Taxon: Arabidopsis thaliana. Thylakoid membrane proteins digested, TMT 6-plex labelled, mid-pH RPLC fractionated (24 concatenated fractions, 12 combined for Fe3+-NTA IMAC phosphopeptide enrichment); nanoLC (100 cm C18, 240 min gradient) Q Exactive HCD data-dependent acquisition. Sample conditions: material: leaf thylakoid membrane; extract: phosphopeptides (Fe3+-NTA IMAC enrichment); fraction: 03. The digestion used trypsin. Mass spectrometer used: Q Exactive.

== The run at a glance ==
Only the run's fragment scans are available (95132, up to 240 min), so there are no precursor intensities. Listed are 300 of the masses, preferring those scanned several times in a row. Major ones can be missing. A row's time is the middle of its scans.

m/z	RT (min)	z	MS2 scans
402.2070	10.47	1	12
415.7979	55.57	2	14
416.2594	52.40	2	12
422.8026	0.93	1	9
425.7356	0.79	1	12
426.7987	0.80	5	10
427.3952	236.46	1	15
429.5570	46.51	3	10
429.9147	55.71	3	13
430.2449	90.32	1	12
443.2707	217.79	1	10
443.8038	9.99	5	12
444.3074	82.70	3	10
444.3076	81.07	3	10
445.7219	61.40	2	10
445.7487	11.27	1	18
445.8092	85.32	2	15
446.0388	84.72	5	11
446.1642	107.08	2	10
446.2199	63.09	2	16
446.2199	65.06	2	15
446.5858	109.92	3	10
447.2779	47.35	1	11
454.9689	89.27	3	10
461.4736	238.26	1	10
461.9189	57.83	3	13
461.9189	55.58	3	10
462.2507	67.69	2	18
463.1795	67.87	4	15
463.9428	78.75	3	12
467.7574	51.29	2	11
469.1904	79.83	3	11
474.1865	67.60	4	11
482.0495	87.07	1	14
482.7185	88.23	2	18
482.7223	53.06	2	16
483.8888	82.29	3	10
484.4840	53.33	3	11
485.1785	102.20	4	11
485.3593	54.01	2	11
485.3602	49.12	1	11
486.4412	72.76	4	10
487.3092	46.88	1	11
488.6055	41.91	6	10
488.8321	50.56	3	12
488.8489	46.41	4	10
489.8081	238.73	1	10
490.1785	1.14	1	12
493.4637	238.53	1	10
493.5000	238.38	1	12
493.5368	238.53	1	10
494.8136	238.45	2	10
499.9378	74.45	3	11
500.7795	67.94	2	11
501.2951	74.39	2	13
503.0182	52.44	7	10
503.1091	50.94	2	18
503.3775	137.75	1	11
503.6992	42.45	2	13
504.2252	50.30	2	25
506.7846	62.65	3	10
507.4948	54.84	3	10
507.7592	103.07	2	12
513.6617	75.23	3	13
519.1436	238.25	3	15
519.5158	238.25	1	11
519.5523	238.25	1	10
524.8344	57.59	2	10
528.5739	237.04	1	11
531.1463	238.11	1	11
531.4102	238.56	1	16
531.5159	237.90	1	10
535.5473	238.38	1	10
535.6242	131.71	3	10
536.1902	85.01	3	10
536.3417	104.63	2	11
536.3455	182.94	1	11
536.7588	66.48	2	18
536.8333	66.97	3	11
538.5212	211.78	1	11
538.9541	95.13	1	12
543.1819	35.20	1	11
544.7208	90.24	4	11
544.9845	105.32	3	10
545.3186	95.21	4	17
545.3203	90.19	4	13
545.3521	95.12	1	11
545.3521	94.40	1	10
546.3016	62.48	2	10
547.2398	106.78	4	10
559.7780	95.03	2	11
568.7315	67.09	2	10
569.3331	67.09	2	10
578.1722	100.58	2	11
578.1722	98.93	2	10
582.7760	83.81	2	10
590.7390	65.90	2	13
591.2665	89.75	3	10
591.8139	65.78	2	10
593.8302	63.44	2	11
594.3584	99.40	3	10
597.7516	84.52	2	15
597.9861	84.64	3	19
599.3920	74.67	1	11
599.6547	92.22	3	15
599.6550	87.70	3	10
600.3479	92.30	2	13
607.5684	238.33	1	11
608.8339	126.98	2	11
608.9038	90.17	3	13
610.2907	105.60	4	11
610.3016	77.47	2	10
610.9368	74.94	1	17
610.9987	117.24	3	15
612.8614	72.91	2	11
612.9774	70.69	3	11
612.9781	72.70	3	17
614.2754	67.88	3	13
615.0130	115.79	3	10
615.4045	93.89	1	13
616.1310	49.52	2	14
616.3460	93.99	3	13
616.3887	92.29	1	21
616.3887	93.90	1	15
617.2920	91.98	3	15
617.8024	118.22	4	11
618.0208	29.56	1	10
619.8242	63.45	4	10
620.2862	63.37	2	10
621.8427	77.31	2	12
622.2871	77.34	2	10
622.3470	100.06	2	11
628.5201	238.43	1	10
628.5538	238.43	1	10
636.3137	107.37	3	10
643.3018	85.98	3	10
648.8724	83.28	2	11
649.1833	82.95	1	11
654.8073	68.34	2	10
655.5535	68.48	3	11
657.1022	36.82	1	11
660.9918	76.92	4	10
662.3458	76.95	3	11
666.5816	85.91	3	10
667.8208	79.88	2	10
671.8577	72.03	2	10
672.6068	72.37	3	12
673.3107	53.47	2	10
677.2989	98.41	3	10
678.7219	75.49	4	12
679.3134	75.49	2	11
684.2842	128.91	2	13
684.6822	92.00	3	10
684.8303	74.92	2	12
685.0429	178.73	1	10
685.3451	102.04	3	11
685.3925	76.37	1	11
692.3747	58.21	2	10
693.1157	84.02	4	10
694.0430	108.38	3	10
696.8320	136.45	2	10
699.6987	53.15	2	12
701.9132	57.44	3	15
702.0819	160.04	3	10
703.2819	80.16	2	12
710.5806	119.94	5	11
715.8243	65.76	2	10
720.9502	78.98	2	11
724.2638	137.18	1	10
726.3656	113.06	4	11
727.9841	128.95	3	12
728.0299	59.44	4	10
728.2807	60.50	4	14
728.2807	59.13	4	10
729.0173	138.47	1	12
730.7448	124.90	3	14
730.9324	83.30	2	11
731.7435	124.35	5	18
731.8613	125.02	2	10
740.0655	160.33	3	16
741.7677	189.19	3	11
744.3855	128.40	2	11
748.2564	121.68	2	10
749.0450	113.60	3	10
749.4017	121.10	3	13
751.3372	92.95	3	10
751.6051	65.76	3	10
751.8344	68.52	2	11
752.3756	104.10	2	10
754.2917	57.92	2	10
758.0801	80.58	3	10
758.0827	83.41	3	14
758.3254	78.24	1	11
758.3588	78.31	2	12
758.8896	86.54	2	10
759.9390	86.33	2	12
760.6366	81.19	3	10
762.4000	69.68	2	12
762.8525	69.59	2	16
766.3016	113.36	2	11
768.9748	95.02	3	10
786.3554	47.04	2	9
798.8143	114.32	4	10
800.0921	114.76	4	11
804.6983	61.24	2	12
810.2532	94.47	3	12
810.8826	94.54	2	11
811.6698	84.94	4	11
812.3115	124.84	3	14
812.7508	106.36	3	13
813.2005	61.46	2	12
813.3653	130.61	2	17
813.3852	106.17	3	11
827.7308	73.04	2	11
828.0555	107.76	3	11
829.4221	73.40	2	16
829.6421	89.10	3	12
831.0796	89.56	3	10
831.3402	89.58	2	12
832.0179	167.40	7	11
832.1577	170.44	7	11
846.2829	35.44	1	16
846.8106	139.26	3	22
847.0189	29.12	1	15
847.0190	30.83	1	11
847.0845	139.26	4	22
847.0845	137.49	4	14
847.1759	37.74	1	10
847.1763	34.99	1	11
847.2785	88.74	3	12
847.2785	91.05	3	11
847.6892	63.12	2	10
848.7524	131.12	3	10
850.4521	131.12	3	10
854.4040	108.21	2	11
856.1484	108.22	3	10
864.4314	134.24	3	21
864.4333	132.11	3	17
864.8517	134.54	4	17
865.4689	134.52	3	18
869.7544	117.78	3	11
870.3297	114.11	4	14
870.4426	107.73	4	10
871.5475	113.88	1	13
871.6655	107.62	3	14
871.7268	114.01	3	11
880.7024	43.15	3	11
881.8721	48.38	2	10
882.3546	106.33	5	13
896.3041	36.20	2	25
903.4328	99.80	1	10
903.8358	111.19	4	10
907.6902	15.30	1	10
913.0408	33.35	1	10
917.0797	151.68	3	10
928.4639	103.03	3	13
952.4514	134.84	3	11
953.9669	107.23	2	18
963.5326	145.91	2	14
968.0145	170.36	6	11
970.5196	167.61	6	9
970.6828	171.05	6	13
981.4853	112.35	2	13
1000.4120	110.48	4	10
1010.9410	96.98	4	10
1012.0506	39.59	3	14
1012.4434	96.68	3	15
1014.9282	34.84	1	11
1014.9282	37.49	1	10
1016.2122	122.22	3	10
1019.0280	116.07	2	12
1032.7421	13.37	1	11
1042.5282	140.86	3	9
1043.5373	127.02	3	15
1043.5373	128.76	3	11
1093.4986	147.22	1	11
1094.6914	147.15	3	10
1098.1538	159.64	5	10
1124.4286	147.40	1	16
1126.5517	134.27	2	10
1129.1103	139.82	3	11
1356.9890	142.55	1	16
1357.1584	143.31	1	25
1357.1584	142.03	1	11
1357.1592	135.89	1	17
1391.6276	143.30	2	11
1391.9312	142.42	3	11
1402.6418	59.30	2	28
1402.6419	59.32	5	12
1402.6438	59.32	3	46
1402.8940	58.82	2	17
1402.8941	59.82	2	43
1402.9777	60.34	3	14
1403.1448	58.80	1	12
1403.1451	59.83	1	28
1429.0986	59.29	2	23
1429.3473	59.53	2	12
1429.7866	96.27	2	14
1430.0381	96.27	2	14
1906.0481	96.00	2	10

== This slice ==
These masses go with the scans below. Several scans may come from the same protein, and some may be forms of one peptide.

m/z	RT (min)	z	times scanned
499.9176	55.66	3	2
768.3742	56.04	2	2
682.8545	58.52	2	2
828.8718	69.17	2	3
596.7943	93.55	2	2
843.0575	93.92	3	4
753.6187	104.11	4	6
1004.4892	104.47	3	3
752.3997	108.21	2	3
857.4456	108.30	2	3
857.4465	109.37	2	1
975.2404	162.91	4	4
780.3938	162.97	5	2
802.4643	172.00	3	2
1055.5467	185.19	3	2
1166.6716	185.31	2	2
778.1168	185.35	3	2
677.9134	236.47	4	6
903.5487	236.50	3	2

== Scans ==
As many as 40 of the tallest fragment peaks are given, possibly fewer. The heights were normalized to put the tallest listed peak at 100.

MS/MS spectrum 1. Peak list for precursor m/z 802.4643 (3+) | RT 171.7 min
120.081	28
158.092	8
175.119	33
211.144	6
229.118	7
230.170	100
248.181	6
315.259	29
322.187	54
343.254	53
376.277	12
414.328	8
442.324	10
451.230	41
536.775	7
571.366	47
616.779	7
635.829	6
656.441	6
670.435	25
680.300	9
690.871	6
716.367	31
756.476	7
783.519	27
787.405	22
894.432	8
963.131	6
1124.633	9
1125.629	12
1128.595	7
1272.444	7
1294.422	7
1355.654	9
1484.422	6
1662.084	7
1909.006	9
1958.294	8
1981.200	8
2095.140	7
What each peak is: cleaved tag = 230.170, y(2) = 322.187, b(1) = 343.254, b(3) = 571.366, y(3) = 451.230, y(1) = 175.119, a(1) = 315.259, Imm-F = 120.081, b(5) = 783.519, b(4) = 670.435, b(2) = 442.324, y(6) = 680.300, y(1)-NH3 = 158.092, y(8) = 894.432, a(2) = 414.328, b(9)++ = 756.476, VE internal = 229.118, y(10)++ = 690.871
Candidate peptides:
1. [TMT6plex]-LVEVLLEK[TMT6plex]ETIGGDEFR (99%)
Source protein: ATP-dependent zinc metalloprotease FTSH 2, chloroplastic (FTSH2, O80860)

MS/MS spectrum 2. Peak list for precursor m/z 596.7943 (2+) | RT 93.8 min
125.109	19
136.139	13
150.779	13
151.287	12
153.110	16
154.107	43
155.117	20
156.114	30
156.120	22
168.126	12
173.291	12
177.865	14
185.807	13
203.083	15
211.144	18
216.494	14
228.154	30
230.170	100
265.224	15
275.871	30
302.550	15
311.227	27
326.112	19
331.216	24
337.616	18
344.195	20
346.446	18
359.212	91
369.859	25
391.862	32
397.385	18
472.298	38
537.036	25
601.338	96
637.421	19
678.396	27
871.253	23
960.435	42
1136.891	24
What each peak is: cleaved tag = 230.170, b(3) = 601.338, b(1) = 359.212, b(6) = 960.435, b(2) = 472.298, a(1) = 331.216
Candidate peptides:
1. [TMT6plex]-ELEEDDLT (90%)
Source protein: Alpha-soluble NSF attachment protein 2 (ASNAP2, Q9SPE6)

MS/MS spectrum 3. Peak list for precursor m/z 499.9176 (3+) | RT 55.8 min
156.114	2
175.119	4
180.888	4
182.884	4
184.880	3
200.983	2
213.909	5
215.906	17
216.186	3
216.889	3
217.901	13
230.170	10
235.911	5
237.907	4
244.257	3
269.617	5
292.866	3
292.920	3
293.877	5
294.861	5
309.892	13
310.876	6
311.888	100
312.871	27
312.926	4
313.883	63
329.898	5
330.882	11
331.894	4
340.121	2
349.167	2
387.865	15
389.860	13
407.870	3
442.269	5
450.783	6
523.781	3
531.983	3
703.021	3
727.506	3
What each peak is: none
Candidate peptides: no confident match

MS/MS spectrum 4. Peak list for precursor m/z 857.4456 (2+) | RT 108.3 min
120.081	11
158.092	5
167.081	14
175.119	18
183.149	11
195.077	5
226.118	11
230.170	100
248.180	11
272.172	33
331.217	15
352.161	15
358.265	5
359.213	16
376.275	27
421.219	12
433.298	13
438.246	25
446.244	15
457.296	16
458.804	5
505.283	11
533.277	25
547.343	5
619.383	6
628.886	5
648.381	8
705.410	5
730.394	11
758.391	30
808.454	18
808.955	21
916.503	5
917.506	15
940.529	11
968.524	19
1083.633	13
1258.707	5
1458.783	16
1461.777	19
What each peak is: cleaved tag = 230.170, y(2) = 272.172, b(5) = 758.391, y(4)-H3PO4 = 438.246, b(3) = 533.277, prec-H3PO4++ iso1 = 808.955, b(7) = 968.524, prec-H3PO4++ = 808.454, y(1) = 175.119, b(1) = 359.213, a(1) = 331.217, b(2) = 446.244, y(10)-H3PO4 = 1083.633, y(7)-H2O++ = 421.219, a(3) = 505.283, a(5) = 730.394, PQ internal = 226.118, a(7) = 940.529, y(6)-H3PO4 = 648.381, y(1)-NH3 = 158.092
Candidate peptides:
1. [TMT6plex]-ESSPQPLPLPS[Phospho]PR (99%)
Source protein: ATSIK (At3g08760, A0A384KX76)

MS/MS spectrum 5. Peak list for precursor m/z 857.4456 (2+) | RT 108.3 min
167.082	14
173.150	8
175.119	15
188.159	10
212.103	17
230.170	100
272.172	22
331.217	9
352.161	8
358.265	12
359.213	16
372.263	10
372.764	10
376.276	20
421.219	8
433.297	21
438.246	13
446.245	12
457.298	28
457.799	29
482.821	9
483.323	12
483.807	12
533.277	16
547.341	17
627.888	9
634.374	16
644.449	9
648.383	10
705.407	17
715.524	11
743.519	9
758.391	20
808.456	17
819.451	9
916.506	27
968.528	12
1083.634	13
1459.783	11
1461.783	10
Same precursor as scan 4 and at about the same time. Shared peaks include that scan's b(1), b(2), b(3), b(5), b(7), y(1) and y(2).
What each peak is: cleaved tag = 230.170, y(2) = 272.172, b(5) = 758.391, prec-H3PO4++ = 808.456, b(1) = 359.213, b(3) = 533.277, y(1) = 175.119, y(4)-H3PO4 = 438.246, y(10)-H3PO4 = 1083.634, b(7) = 968.528, b(2) = 446.245, y(6)-H3PO4 = 648.383, a(1) = 331.217, y(7)-H2O++ = 421.219
Candidate peptides:
1. [TMT6plex]-ESSPQPLPLPS[Phospho]PR (99%)
Source protein: ATSIK (At3g08760, A0A384KX76)

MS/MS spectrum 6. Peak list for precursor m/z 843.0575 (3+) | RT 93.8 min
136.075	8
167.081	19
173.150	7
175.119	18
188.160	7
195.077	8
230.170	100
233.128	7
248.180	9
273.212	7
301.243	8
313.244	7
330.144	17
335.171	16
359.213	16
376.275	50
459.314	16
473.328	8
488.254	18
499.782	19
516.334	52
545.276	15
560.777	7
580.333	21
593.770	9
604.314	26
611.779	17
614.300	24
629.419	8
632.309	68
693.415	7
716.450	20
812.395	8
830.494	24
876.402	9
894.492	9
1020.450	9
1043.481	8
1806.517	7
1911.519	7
What each peak is: cleaved tag = 230.170, b(4) = 632.309, y(3)-CH4SO = 516.334, y(1) = 376.275, a(4) = 604.314, b(4)-H2O = 614.300, y(6)-CH4SO = 830.494, y(3) = 580.333, y(5)-CH4SO = 716.450, b(2) = 488.254, y(2)-CH4SO = 459.314, b(1) = 359.213, b(3) = 545.276, b(8) = 1020.450, y(6) = 894.492, b(6) = 876.402, b(9)-CH4SO = 1043.481, b(6)-CH4SO = 812.395, Imm-Y = 136.075, y(4)-CH4SO = 629.419, y(4) = 693.415
Candidate peptides:
1. [TMT6plex]-EEGSPM[Oxidation]SGSVS[Phospho]PYNSLGM[Oxidation]K[TMT6plex] (60%)
2. [TMT6plex]-EEGSPM[Oxidation]SGSVSPY[Phospho]NSLGM[Oxidation]K[TMT6plex] (25%)
3. [TMT6plex]-EEGSPM[Oxidation]SGS[Phospho]VSPYNSLGM[Oxidation]K[TMT6plex] (15%)
The peaks do not settle the modification site.
Source protein: KH domain-containing protein At5g56140 (At5g56140, Q9FKT4)

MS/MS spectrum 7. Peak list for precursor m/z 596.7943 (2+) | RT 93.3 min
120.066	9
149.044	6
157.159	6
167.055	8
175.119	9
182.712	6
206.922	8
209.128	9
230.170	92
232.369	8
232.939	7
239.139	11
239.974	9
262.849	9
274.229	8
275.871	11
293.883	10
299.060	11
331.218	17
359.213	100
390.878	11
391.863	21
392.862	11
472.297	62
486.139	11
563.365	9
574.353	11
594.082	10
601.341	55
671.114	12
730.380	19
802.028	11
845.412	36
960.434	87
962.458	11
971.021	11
Same precursor as scan 2. Shared peaks include that scan's b(1), b(2), b(3) and b(6).
What each peak is: b(1) = 359.213, cleaved tag = 230.170, b(6) = 960.434, b(2) = 472.297, b(3) = 601.341, b(5) = 845.412, b(4) = 730.380, a(1) = 331.218, y(1) = 120.066
Candidate peptides:
1. [TMT6plex]-ELEEDDLT (99%)
Source protein: Alpha-soluble NSF attachment protein 2 (ASNAP2, Q9SPE6)

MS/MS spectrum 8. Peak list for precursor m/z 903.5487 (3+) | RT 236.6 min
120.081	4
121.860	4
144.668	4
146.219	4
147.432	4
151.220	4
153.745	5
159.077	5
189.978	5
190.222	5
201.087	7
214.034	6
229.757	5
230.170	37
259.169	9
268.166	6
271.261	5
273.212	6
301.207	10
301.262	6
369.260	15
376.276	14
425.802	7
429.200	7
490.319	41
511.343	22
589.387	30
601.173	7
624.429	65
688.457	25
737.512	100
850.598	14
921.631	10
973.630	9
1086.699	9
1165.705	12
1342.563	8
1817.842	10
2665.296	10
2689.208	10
What each peak is: b(5) = 737.512, b(4) = 624.429, y(2) = 490.319, cleaved tag = 230.170, y(3) = 589.387, y(4) = 688.457, b(3) = 511.343, y(1) = 376.276, b(6) = 850.598, b(9) = 1165.705, b(1) = 301.207, b(7) = 921.631, y(8) = 1086.699, y(7) = 973.630, AE internal = 201.087, IAED internal = 429.200, a(1) = 273.212, TG internal = 159.077
Candidate peptides:
1. [TMT6plex]-APLLIIAEDVTGEALATLVVNK[TMT6plex] (99%)
Source protein: Chaperonin 60 subunit alpha 1, chloroplastic (CPN60A1, P21238)

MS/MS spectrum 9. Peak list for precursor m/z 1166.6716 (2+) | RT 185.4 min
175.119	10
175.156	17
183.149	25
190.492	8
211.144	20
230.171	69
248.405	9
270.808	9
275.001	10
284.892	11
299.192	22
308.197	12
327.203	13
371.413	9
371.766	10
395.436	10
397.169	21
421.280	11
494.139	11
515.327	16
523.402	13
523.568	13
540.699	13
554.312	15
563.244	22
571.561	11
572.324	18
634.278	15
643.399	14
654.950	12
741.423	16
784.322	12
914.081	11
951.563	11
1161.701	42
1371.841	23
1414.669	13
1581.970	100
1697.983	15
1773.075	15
What each peak is: y(15) = 1581.970, cleaved tag = 230.171, y(11) = 1161.701, PL-CO internal = 183.149, y(13) = 1371.841, b(3)-H2O = 563.244, b(1) = 397.169, PL internal = 211.144, y(5) = 515.327, y(7) = 741.423, b(4)-H2O = 634.278, b(4)-H3PO4 = 554.312, PLP internal = 308.197, PLPL internal = 421.280, y(9) = 951.563, y(1) = 175.119
Candidate peptides:
1. [TMT6plex]-S[Phospho]PSAVPLPLPLPLPEVAGIR (90%)
Source protein: Mitogen-activated protein kinase kinase kinase 5 (MAPKKK5, Q9C5H5)

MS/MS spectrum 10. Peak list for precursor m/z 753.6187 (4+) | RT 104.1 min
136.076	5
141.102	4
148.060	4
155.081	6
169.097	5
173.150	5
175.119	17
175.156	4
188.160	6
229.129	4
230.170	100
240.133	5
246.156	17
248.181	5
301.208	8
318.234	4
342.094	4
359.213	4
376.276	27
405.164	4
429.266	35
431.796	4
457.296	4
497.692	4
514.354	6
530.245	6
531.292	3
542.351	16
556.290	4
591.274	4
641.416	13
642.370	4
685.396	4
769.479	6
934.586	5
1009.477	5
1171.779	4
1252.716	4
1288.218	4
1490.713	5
What each peak is: cleaved tag = 230.170, y(1) = 175.119, y(2) = 246.156, b(13) = 1490.713, y(10) = 1009.477, Imm-Y = 136.076, b(1) = 359.213, b(4)-H3PO4 = 556.290, y(2)-NH3 = 229.129, y(5) = 531.292
Candidate peptides:
1. [TMT6plex]-EGAS[Phospho]PSRPASALGASSPGISGNGYGLDAR (55%)
2. [TMT6plex]-EGASPSRPASALGASS[Phospho]PGISGNGYGLDAR (20%)
3. [TMT6plex]-EGASPSRPAS[Phospho]ALGASSPGISGNGYGLDAR (5%)
4. [TMT6plex]-EGASPSRPASALGAS[Phospho]SPGISGNGYGLDAR (5%)
The peaks do not settle the modification site.
Source protein: U-box domain-containing protein 4 (PUB4, O22193)

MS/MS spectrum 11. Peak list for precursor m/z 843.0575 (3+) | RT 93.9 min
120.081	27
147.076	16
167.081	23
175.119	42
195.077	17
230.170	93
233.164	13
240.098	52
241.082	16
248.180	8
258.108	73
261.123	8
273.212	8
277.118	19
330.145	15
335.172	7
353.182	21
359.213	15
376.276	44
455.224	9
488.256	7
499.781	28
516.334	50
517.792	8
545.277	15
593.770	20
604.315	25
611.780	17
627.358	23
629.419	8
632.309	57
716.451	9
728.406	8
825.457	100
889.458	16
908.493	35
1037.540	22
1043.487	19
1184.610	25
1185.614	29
What each peak is: cleaved tag = 230.170, b(4) = 632.309, y(3)-CH4SO = 516.334, y(1) = 376.276, a(4) = 604.315, b(9)-CH4SO = 1043.487, b(3) = 545.277, b(1) = 359.213, y(5)-CH4SO = 716.451, y(4)-CH4SO = 629.419, b(2) = 488.256
Candidate peptides:
1. [TMT6plex]-EEGSPM[Oxidation]SGSVSPY[Phospho]NSLGM[Oxidation]K[TMT6plex] (45%)
2. [TMT6plex]-EEGSPM[Oxidation]SGSVSPYNS[Phospho]LGM[Oxidation]K[TMT6plex] (15%)
3. [TMT6plex]-EEGSPM[Oxidation]SGSVS[Phospho]PYNSLGM[Oxidation]K[TMT6plex] (15%)
4. [TMT6plex]-EEGSPM[Oxidation]S[Phospho]GSVSPYNSLGM[Oxidation]K[TMT6plex] (5%)
The peaks do not settle the modification site.
Source protein: KH domain-containing protein At5g56140 (At5g56140, Q9FKT4)

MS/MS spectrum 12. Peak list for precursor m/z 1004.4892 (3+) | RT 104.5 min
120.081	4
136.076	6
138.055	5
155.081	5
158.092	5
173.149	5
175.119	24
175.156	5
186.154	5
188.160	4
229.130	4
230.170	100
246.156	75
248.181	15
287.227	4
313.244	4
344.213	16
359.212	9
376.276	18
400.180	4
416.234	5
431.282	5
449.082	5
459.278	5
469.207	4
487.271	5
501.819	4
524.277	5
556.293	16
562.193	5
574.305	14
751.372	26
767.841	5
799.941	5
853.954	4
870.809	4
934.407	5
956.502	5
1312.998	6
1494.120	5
What each peak is: cleaved tag = 230.170, y(2) = 246.156, y(7) = 751.372, y(1) = 175.119, b(4)-H2O = 556.293, b(4) = 574.305, b(1) = 359.212, Imm-Y = 136.076, y(1)-NH3 = 158.092, b(3) = 487.271, b(2) = 416.234, PG internal = 155.081, a(3) = 459.278, y(2)-NH3 = 229.130
Candidate peptides:
1. [TMT6plex]-EGASPSRPASALGASS[Phospho]PGISGNGYGLDAR (25%)
2. [TMT6plex]-EGASPSRPASALGASSPGIS[Phospho]GNGYGLDAR (25%)
3. [TMT6plex]-EGASPS[Phospho]RPASALGASSPGISGNGYGLDAR (15%)
4. [TMT6plex]-EGASPSRPASALGAS[Phospho]SPGISGNGYGLDAR (10%)
The peaks do not settle the modification site.
Source protein: U-box domain-containing protein 4 (PUB4, O22193), if the peptide is right

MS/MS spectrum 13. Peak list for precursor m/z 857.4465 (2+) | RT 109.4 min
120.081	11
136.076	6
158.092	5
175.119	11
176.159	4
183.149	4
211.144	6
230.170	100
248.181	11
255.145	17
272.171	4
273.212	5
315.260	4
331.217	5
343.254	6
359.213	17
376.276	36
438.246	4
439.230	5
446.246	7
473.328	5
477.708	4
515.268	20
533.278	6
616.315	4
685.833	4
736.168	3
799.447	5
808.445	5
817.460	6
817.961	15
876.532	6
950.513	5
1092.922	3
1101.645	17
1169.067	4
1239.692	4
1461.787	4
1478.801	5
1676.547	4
Same precursor as scan 4. A modification may sit on another residue here, which would move the fragments between the two sites. Recurring here: scan 4's b(1), b(2), y(1) and y(2).
What each peak is: cleaved tag = 230.170, b(3)-H3PO4 = 515.268, b(1) = 359.213, y(10) = 1101.645, y(2)-NH3 = 255.145, y(1) = 175.119, b(2) = 446.246, y(8) = 876.532, y(1)-NH3 = 158.092, a(1) = 331.217, b(7)-H3PO4 = 950.513, y(4)-NH3 = 439.230, y(2) = 272.171, y(4)-H2O = 438.246
Candidate peptides:
1. [TMT6plex]-ESS[Phospho]PQPLPLPSPR (99%)
Source protein: ATSIK (At3g08760, A0A384KX76)

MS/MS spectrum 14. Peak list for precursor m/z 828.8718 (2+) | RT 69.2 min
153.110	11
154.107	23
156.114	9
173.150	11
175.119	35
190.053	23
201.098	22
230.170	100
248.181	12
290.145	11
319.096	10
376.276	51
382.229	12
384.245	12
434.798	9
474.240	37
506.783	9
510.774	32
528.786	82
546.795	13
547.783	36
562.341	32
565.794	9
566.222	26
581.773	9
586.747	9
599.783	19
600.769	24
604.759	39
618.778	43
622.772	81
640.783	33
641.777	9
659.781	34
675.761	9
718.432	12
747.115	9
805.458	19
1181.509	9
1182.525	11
What each peak is: cleaved tag = 230.170, y(1) = 376.276, y(3) = 562.341, b(1) = 190.053, y(6) = 805.458, y(5) = 718.432, b(2) = 319.096
Candidate peptides:
1. [Acetyl]-M[Oxidation]EM[Oxidation]EEGASGVGEK[TMT6plex] (90%)
Source protein: Inositol hexakisphosphate and diphosphoinositol-pentakisphosphate kinase VIP1 (VIP1, F4J8C6)

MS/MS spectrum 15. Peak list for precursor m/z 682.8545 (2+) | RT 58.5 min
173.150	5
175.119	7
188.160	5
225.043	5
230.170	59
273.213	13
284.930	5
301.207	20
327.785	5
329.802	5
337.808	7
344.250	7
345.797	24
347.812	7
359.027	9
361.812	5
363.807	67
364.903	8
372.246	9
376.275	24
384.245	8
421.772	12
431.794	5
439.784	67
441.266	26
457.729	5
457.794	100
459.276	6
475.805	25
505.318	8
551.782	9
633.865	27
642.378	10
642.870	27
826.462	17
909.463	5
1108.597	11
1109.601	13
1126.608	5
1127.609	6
What each peak is: cleaved tag = 230.170, prec-H3PO4++ = 633.865, b(3)-H3PO4 = 441.266, y(1) = 376.275, b(1) = 301.207, y(5) = 826.462, a(1) = 273.213, y(3) = 642.378, b(2) = 372.246, y(2) = 505.318, a(2) = 344.250
Candidate peptides:
1. [TMT6plex]-AAS[Phospho]PSHEK[TMT6plex] (98%)
Source protein: Lysine-specific histone demethylase 1 homolog 3 (LDL3, F4JLS1)

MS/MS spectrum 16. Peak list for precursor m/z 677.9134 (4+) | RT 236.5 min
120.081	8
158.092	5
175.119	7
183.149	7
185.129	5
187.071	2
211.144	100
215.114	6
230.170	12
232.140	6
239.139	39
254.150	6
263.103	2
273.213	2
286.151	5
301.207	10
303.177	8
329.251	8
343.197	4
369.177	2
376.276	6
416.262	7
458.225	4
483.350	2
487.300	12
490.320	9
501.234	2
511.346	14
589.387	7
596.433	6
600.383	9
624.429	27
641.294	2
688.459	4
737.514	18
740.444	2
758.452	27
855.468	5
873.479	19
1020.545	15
Same neutral mass as scan 8, in a different charge state and at about the same time. Shared peaks include scan 8's b(1), b(3), b(4), b(5), y(1), y(2), y(3) and y(4).
What each peak is: b(4) = 624.429, b(5) = 737.514, b(3) = 511.346, cleaved tag = 230.170, b(1) = 301.207, y(2) = 490.320, y(3) = 589.387, y(1) = 376.276, a(4) = 596.433, y(4) = 688.459, a(1) = 273.213, a(3) = 483.350
Candidate peptides:
1. [TMT6plex]-APLLIIAEDVTGEALATLVVNK[TMT6plex] (90%)
Source protein: Chaperonin 60 subunit alpha 1, chloroplastic (CPN60A1, P21238)

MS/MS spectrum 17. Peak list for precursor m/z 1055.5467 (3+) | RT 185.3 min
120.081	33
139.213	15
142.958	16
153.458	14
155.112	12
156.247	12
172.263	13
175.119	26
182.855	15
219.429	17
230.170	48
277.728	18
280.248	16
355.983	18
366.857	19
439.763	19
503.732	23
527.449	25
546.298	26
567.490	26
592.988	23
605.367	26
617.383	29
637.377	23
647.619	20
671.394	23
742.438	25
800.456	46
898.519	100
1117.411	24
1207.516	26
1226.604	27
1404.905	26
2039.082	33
What each peak is: b(8) = 898.519, cleaved tag = 230.170, Imm-F = 120.081, y(6) = 546.298, y(1) = 175.119, b(6) = 742.438, b(5) = 671.394
Candidate peptides:
1. [TMT6plex]-AIAGEAGVPFFSISGSEFVEM[Oxidation]FVGVGASR isolated at M+1 (60%)
Source protein: ATP-dependent zinc metalloprotease FTSH 2, chloroplastic (FTSH2, O80860) (or a close relative), if the peptide is right

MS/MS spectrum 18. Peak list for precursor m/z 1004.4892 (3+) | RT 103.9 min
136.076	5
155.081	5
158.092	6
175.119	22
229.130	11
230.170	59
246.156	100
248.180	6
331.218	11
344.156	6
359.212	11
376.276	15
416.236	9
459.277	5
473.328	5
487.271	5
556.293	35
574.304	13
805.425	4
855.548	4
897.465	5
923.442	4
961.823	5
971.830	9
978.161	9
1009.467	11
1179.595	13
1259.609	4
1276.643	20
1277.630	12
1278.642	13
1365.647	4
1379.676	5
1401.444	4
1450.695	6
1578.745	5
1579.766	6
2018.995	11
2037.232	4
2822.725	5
What each peak is: y(2) = 246.156, cleaved tag = 230.170, b(4)-H2O = 556.293, y(1) = 175.119, y(13) = 1276.643, b(4) = 574.304, y(10) = 1009.467, b(1) = 359.212, a(1) = 331.218, y(2)-NH3 = 229.130, b(2) = 416.236, prec-H3PO4+++ = 971.830, y(3)-NH3 = 344.156, y(15) = 1450.695, y(1)-NH3 = 158.092, a(3) = 459.277, PG internal = 155.081, b(7)-NH3 = 897.465, b(3) = 487.271, Imm-Y = 136.076, y(17) = 1578.745, y(13)-NH3 = 1259.609
Candidate peptides:
1. [TMT6plex]-EGASPSRPAS[Phospho]ALGASSPGISGNGYGLDAR (75%)
2. [TMT6plex]-EGASPS[Phospho]RPASALGASSPGISGNGYGLDAR (10%)
The peaks do not settle the modification site.
Source protein: U-box domain-containing protein 4 (PUB4, O22193)

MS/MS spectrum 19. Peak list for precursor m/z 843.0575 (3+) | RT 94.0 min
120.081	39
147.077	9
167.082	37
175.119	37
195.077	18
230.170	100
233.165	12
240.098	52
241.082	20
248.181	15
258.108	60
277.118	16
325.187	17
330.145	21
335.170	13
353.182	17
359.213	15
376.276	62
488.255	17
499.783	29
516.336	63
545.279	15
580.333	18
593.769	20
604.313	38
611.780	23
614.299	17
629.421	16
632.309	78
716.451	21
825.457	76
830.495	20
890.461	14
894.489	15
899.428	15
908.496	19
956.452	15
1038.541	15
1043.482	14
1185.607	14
What each peak is: cleaved tag = 230.170, b(4) = 632.309, y(3)-CH4SO = 516.336, y(1) = 376.276, a(4) = 604.313, y(5)-CH4SO = 716.451, y(6)-CH4SO = 830.495, y(3) = 580.333, b(4)-H2O = 614.299, b(2) = 488.255, y(4)-CH4SO = 629.421, b(8)-CH4SO = 956.452, y(6) = 894.489, b(7)-CH4SO = 899.428, b(3) = 545.279, b(1) = 359.213, b(9)-CH4SO = 1043.482
Candidate peptides:
1. [TMT6plex]-EEGSPM[Oxidation]SGSVSPY[Phospho]NSLGM[Oxidation]K[TMT6plex] (35%)
2. [TMT6plex]-EEGSPM[Oxidation]SGSVS[Phospho]PYNSLGM[Oxidation]K[TMT6plex] (20%)
3. [TMT6plex]-EEGSPM[Oxidation]S[Phospho]GSVSPYNSLGM[Oxidation]K[TMT6plex] (15%)
4. [TMT6plex]-EEGSPM[Oxidation]SGS[Phospho]VSPYNSLGM[Oxidation]K[TMT6plex] (15%)
The peaks do not settle the modification site.
Source protein: KH domain-containing protein At5g56140 (At5g56140, Q9FKT4)

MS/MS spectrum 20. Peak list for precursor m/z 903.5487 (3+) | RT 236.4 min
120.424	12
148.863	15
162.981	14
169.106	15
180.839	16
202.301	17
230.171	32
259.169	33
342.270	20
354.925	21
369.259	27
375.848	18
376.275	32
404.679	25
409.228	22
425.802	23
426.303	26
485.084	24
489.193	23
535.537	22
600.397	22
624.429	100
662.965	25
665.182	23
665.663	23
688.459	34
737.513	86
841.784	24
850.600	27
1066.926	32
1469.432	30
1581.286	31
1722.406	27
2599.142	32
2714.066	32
The same precursor as scan 8 and at about the same time. Recurring here: scan 8's b(4), b(5), b(6), y(1) and y(4).
What each peak is: b(4) = 624.429, b(5) = 737.513, y(4) = 688.459, y(1) = 376.275, cleaved tag = 230.171, b(6) = 850.600
Candidate peptides:
1. [TMT6plex]-APLLIIAEDVTGEALATLVVNK[TMT6plex] (60%)
Source protein: Chaperonin 60 subunit alpha 1, chloroplastic (CPN60A1, P21238), if the peptide is right

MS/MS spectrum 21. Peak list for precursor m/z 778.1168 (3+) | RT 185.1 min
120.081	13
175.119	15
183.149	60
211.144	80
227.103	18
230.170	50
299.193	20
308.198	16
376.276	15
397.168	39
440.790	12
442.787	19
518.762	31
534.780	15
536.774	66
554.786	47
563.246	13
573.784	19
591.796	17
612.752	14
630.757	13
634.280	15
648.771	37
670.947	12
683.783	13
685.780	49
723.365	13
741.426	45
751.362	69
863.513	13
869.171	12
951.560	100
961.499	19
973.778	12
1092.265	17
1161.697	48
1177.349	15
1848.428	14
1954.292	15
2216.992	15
Same neutral mass as scan 9, in a different charge state and at about the same time. Shared peaks include that scan's b(1), y(1), y(7), y(9) and y(11).
What each peak is: y(9) = 951.560, b(5) = 751.362, cleaved tag = 230.170, y(11) = 1161.697, y(7) = 741.426, b(1) = 397.168, b(7) = 961.499, PLP internal = 308.198, y(1) = 175.119, b(4)-H2O = 634.280, b(7)-H3PO4 = 863.513, a(5) = 723.365, b(3)-H2O = 563.246
Candidate peptides:
1. [TMT6plex]-S[Phospho]PSAVPLPLPLPLPEVAGIR (90%)
Source protein: Mitogen-activated protein kinase kinase kinase 5 (MAPKKK5, Q9C5H5)

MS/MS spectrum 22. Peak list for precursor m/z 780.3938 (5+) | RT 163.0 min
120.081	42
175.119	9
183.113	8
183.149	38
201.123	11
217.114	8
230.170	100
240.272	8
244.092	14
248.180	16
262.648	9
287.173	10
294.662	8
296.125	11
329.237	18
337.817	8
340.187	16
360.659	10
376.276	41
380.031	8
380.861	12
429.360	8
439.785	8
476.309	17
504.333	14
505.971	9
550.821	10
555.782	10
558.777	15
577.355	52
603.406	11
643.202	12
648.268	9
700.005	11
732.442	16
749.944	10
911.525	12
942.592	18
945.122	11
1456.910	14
What each peak is: cleaved tag = 230.170, b(3) = 577.355, Imm-F = 120.081, y(1) = 376.276, b(1) = 329.237, y(6) = 942.592, b(2) = 476.309, y(4) = 732.442, PIE internal = 340.187, y(2) = 504.333, y(3) = 603.406
Candidate peptides:
1. [TMT6plex]-VFTPS[Phospho]EDEQVSAAEEALVTETVNEAPIEVQK[TMT6plex] (80%)
Source protein: Nuclear transport factor 2 (NTF2) family protein with RNA binding (RRM-RBD-RNP motifs) domain-containing protein (At3g25150, F4J8X6), if the peptide is right

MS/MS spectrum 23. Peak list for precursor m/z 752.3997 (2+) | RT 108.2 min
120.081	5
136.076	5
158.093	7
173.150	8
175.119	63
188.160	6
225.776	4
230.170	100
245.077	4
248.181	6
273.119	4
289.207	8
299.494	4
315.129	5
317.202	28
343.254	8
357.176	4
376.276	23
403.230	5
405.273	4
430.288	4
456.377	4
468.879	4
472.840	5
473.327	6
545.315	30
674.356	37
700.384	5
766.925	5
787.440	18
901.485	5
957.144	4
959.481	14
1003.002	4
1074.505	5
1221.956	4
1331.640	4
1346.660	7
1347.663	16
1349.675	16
What each peak is: cleaved tag = 230.170, y(1) = 175.119, b(4) = 674.356, b(3) = 545.315, b(1) = 317.202, b(5) = 787.440, y(8) = 959.481, a(1) = 289.207, y(1)-NH3 = 158.093, y(9) = 1074.505, b(6) = 901.485, NAE internal = 315.129, y(3) = 403.230, y(2)-NH3 = 273.119, b(2) = 430.288, EIN internal = 357.176, DE internal = 245.077
Candidate peptides:
1. [TMT6plex]-SIDEINAELDR (99%)
Source protein: Phragmoplastin DRP1C (DRP1C, Q8LF21)

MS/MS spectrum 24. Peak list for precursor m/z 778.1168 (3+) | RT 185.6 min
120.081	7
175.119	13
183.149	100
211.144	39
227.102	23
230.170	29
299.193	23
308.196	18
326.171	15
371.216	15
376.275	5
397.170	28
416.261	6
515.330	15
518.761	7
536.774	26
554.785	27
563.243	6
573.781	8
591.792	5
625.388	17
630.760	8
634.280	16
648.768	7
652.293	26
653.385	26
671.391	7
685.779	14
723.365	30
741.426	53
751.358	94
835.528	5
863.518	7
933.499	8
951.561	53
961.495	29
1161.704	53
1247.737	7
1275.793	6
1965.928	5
Same precursor as scan 21. Shared peaks include that scan's b(1), b(5), b(7), y(1), y(7), y(9) and y(11).
What each peak is: PL-CO internal = 183.149, b(5) = 751.358, y(9) = 951.561, y(7) = 741.426, y(11) = 1161.704, PL internal = 211.144, a(5) = 723.365, cleaved tag = 230.170, b(7) = 961.495, b(1) = 397.170, b(4) = 652.293, b(5)-H3PO4 = 653.385, PE internal = 227.102, PLP internal = 308.196, b(4)-H2O = 634.280, y(7)++ = 371.216, PEV internal = 326.171, y(5) = 515.330, y(1) = 175.119, a(7) = 933.499, b(7)-H3PO4 = 863.518, y(4) = 416.261, b(3)-H2O = 563.243
Candidate peptides:
1. [TMT6plex]-S[Phospho]PSAVPLPLPLPLPEVAGIR (99%)
Source protein: Mitogen-activated protein kinase kinase kinase 5 (MAPKKK5, Q9C5H5)

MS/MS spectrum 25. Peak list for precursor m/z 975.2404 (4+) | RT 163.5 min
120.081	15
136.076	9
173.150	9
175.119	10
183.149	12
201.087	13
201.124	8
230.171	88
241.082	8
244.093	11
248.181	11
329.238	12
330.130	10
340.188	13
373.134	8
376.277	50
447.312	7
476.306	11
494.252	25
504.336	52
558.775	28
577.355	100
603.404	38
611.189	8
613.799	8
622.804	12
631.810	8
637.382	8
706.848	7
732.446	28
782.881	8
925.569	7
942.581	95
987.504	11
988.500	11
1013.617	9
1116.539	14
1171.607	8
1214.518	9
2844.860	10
What each peak is: b(3) = 577.355, y(6) = 942.581, cleaved tag = 230.171, y(2) = 504.336, y(1) = 376.277, y(3) = 603.404, y(4) = 732.446, Imm-F = 120.081, b(8)-H3PO4 = 1116.539, PIE internal = 340.188, AE internal = 201.087, b(1) = 329.238, b(7)-H3PO4 iso1 = 988.500, b(7)-H3PO4 = 987.504, NE internal = 244.093, b(2) = 476.306, AEE internal = 330.130, b(8) = 1214.518, y(7) = 1013.617, DEQ internal = 373.134, VT internal = 201.124
Candidate peptides:
1. [TMT6plex]-VFTPS[Phospho]EDEQVSAAEEALVTETVNEAPIEVQK[TMT6plex] (90%)
Source protein: Nuclear transport factor 2 (NTF2) family protein with RNA binding (RRM-RBD-RNP motifs) domain-containing protein (At3g25150, F4J8X6)

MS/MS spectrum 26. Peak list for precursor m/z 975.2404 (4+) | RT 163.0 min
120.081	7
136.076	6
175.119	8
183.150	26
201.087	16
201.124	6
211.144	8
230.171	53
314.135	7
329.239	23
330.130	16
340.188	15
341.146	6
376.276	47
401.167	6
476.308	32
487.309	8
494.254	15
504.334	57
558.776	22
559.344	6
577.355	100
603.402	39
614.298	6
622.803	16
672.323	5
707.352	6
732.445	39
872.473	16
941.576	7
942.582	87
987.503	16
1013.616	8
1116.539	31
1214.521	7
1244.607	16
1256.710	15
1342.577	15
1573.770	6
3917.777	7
The same precursor as scan 25. Recurring here: that scan's b(3), b(8), y(1), y(2), y(3), y(4), y(6) and y(7).
What each peak is: b(3) = 577.355, y(6) = 942.582, y(2) = 504.334, cleaved tag = 230.171, y(1) = 376.276, y(4) = 732.445, y(3) = 603.402, b(2) = 476.308, b(8)-H3PO4 = 1116.539, PI-CO internal = 183.150, b(1) = 329.239, AE internal = 201.087, b(9)-H3PO4 = 1244.607, b(6)-H3PO4 = 872.473, AEE internal = 330.130, b(7)-H3PO4 = 987.503, PIE internal = 340.188, b(9) = 1342.577, y(9) = 1256.710, y(7) = 1013.616, PI internal = 211.144, y(2)-NH3 = 487.309, b(8) = 1214.521, Imm-F = 120.081, AAEE internal = 401.167, VT internal = 201.124, b(3)-H2O = 559.344
Candidate peptides:
1. [TMT6plex]-VFTPS[Phospho]EDEQVSAAEEALVTETVNEAPIEVQK[TMT6plex] (85%)
Source protein: Nuclear transport factor 2 (NTF2) family protein with RNA binding (RRM-RBD-RNP motifs) domain-containing protein (At3g25150, F4J8X6)

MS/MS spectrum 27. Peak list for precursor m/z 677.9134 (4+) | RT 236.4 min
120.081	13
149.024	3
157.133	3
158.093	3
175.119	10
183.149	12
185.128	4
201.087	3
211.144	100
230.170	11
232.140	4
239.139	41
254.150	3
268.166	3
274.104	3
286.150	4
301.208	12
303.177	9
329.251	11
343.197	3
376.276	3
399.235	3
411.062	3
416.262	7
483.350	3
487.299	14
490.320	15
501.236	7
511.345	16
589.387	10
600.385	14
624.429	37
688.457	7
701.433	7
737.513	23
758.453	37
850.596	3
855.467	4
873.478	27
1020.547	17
The same precursor as scan 16 and at about the same time. Shared peaks include that scan's b(1), b(3), b(4), b(5), y(1), y(2), y(3) and y(4).
What each peak is: b(4) = 624.429, b(5) = 737.513, b(3) = 511.345, y(2) = 490.320, b(1) = 301.208, cleaved tag = 230.170, y(3) = 589.387, y(4) = 688.457, a(3) = 483.350, y(1) = 376.276, b(6) = 850.596
Candidate peptides:
1. [TMT6plex]-APLLIIAEDVTGEALATLVVNK[TMT6plex] (90%)
Source protein: Chaperonin 60 subunit alpha 1, chloroplastic (CPN60A1, P21238)

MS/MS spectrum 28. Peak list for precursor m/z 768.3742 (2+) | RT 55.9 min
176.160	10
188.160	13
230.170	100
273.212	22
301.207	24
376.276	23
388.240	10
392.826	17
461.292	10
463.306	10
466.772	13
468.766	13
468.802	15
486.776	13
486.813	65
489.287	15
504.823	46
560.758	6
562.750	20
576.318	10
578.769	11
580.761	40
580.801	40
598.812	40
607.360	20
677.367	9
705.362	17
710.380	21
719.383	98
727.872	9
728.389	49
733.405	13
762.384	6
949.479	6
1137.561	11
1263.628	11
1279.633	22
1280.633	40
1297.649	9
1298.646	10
What each peak is: cleaved tag = 230.170, prec-H3PO4++ = 719.383, b(1) = 301.207, y(1) = 376.276, a(1) = 273.212, y(4) = 607.360, b(5) = 705.362, b(3) = 489.287, y(6)-H3PO4 = 733.405, y(10)-H3PO4 = 1137.561, b(2) = 388.240, y(2) = 463.306, a(3) = 461.292, b(4) = 576.318, a(5) = 677.367, y(8)-H3PO4 = 949.479, b(6) = 762.384
Candidate peptides:
1. [TMT6plex]-ASTSEGS[Phospho]GSSK[TMT6plex] (98%)
Source protein: Ankyrin repeat family protein (At1g04780, Q8GXW8)

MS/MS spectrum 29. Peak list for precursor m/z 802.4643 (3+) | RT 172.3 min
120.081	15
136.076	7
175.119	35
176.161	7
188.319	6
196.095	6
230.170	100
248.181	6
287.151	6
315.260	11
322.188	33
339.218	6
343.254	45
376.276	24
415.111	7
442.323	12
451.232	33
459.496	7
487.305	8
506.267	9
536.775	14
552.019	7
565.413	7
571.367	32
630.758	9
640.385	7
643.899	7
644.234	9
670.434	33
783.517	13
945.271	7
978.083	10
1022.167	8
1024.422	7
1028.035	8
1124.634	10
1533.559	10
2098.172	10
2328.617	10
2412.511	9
Same precursor as scan 1. Recurring here: that scan's b(1), b(2), b(3), b(4), b(5), y(1), y(2) and y(3).
What each peak is: cleaved tag = 230.170, b(1) = 343.254, y(1) = 175.119, y(2) = 322.188, y(3) = 451.232, b(4) = 670.434, b(3) = 571.367, Imm-F = 120.081, b(5) = 783.517, b(2) = 442.323, a(1) = 315.260, b(14)++ = 978.083
Candidate peptides:
1. [TMT6plex]-LVEVLLEK[TMT6plex]ETIGGDEFR (99%)
Source protein: ATP-dependent zinc metalloprotease FTSH 2, chloroplastic (FTSH2, O80860)

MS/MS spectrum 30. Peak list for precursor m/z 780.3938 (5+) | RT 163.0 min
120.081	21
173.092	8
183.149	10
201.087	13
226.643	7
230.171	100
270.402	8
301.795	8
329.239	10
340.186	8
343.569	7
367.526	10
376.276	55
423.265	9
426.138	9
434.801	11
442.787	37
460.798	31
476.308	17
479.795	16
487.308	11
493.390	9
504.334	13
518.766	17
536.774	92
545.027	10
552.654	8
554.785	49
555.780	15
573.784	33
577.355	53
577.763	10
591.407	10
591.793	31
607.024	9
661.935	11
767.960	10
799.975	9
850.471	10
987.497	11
The same neutral mass as scan 25, in a different charge state. Shared peaks include that scan's b(1), b(2), b(3), y(1) and y(2).
What each peak is: cleaved tag = 230.171, y(1) = 376.276, b(3) = 577.355, Imm-F = 120.081, b(2) = 476.308, y(2) = 504.334, y(2)-NH3 = 487.308, b(7)-H3PO4 = 987.497, b(1) = 329.239, y(5)++ = 423.265, PIE internal = 340.186
Candidate peptides:
1. [TMT6plex]-VFTPS[Phospho]EDEQVSAAEEALVTETVNEAPIEVQK[TMT6plex] (55%)
Source protein: Nuclear transport factor 2 (NTF2) family protein with RNA binding (RRM-RBD-RNP motifs) domain-containing protein (At3g25150, F4J8X6), if the peptide is right

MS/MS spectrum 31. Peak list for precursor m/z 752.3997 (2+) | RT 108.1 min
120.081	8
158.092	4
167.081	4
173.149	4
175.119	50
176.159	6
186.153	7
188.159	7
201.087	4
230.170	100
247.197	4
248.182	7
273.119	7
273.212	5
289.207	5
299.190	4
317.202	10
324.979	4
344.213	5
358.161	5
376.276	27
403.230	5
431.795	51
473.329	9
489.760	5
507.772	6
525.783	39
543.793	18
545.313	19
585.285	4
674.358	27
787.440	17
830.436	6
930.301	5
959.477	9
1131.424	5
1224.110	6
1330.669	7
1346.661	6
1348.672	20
The same precursor as scan 23 and at about the same time. Shared peaks include that scan's b(1), b(3), b(4), b(5), y(1), y(3) and y(8).
What each peak is: cleaved tag = 230.170, y(1) = 175.119, b(4) = 674.358, b(3) = 545.313, b(5) = 787.440, b(1) = 317.202, y(8) = 959.477, y(2)-NH3 = 273.119, y(7) = 830.436, y(3) = 403.230, IDE internal = 358.161, a(1) = 289.207, y(1)-NH3 = 158.092
Candidate peptides:
1. [TMT6plex]-SIDEINAELDR (99%)
Source protein: Phragmoplastin DRP1C (DRP1C, Q8LF21)

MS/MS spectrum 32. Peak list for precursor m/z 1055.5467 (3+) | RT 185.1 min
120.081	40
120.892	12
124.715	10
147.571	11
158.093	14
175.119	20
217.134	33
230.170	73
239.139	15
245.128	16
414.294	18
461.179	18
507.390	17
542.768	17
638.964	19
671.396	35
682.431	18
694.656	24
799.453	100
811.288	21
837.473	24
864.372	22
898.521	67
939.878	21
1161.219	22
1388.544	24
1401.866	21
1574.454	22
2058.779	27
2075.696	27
What each peak is: b(7) = 799.453, cleaved tag = 230.170, b(8) = 898.521, Imm-F = 120.081, b(5) = 671.396, y(1) = 175.119, b(2) = 414.294, y(2)-NH3 = 245.128, y(1)-NH3 = 158.093
Candidate peptides:
1. [TMT6plex]-AIAGEAGVPFFSISGSEFVEM[Oxidation]FVGVGASR isolated at M+1 (60%)
Source protein: ATP-dependent zinc metalloprotease FTSH 2, chloroplastic (FTSH2, O80860) (or a close relative), if the peptide is right

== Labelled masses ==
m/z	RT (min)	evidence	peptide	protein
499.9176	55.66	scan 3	unlabelled	-
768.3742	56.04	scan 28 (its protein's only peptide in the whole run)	[TMT6plex]-ASTSEGS[Phospho]GSSK[TMT6plex]	Ankyrin repeat family protein (Q8GXW8) (rests on one peptide)
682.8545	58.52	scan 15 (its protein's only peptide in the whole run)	[TMT6plex]-AAS[Phospho]PSHEK[TMT6plex]	LDL3 (rests on one peptide)
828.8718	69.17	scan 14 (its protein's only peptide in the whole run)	[Acetyl]-M[Oxidation]EM[Oxidation]EEGASGVGEK[TMT6plex]	VIP1 (rests on one peptide)
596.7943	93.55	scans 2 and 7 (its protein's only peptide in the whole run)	[TMT6plex]-ELEEDDLT	ASNAP2 (rests on one peptide)
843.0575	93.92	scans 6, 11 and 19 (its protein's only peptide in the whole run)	[TMT6plex]-EEGSPM[Oxidation]SGSVS[Phospho]PYNSLGM[Oxidation]K[TMT6plex] (site uncertain)	At5g56140 (rests on one peptide)
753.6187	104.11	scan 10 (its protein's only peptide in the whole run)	[TMT6plex]-EGAS[Phospho]PSRPASALGASSPGISGNGYGLDAR (site uncertain)	PUB4 (rests on one peptide)
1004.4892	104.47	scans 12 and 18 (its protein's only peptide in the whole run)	[TMT6plex]-EGASPSRPAS[Phospho]ALGASSPGISGNGYGLDAR (site uncertain)	PUB4 (rests on one peptide)
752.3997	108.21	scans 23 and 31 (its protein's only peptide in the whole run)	[TMT6plex]-SIDEINAELDR	DRP1C (rests on one peptide)
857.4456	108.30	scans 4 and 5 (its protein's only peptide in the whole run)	[TMT6plex]-ESSPQPLPLPS[Phospho]PR	ATSIK (A0A384KX76) (rests on one peptide)
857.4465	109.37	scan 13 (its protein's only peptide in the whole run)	[TMT6plex]-ESS[Phospho]PQPLPLPSPR	ATSIK (A0A384KX76) (rests on one peptide)
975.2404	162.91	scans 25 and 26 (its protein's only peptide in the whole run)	[TMT6plex]-VFTPS[Phospho]EDEQVSAAEEALVTETVNEAPIEVQK[TMT6plex]	Nuclear transport factor 2 (NTF2) family protein with RNA binding (RRM-RBD-RNP motifs) domain-containing protein (F4J8X6) (rests on one peptide)
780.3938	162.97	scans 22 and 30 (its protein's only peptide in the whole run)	[TMT6plex]-VFTPS[Phospho]EDEQVSAAEEALVTETVNEAPIEVQK[TMT6plex] (uncertain)	Nuclear transport factor 2 (NTF2) family protein with RNA binding (RRM-RBD-RNP motifs) domain-containing protein (F4J8X6), if the peptide is right (rests on one peptide)
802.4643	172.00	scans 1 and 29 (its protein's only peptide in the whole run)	[TMT6plex]-LVEVLLEK[TMT6plex]ETIGGDEFR	FTSH2 (rests on one peptide)
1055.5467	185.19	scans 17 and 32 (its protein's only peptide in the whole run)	[TMT6plex]-AIAGEAGVPFFSISGSEFVEM[Oxidation]FVGVGASR isolated at M+1 (uncertain)	FTSH2 (or a close relative), if the peptide is right (rests on one peptide)
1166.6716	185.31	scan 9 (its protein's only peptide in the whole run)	[TMT6plex]-S[Phospho]PSAVPLPLPLPLPEVAGIR	MAPKKK5 (rests on one peptide)
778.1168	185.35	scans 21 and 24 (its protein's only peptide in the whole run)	[TMT6plex]-S[Phospho]PSAVPLPLPLPLPEVAGIR	MAPKKK5 (rests on one peptide)
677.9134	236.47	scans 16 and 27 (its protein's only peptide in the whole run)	[TMT6plex]-APLLIIAEDVTGEALATLVVNK[TMT6plex]	CPN60A1 (rests on one peptide)
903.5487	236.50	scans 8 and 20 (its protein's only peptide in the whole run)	[TMT6plex]-APLLIIAEDVTGEALATLVVNK[TMT6plex]	CPN60A1 (rests on one peptide)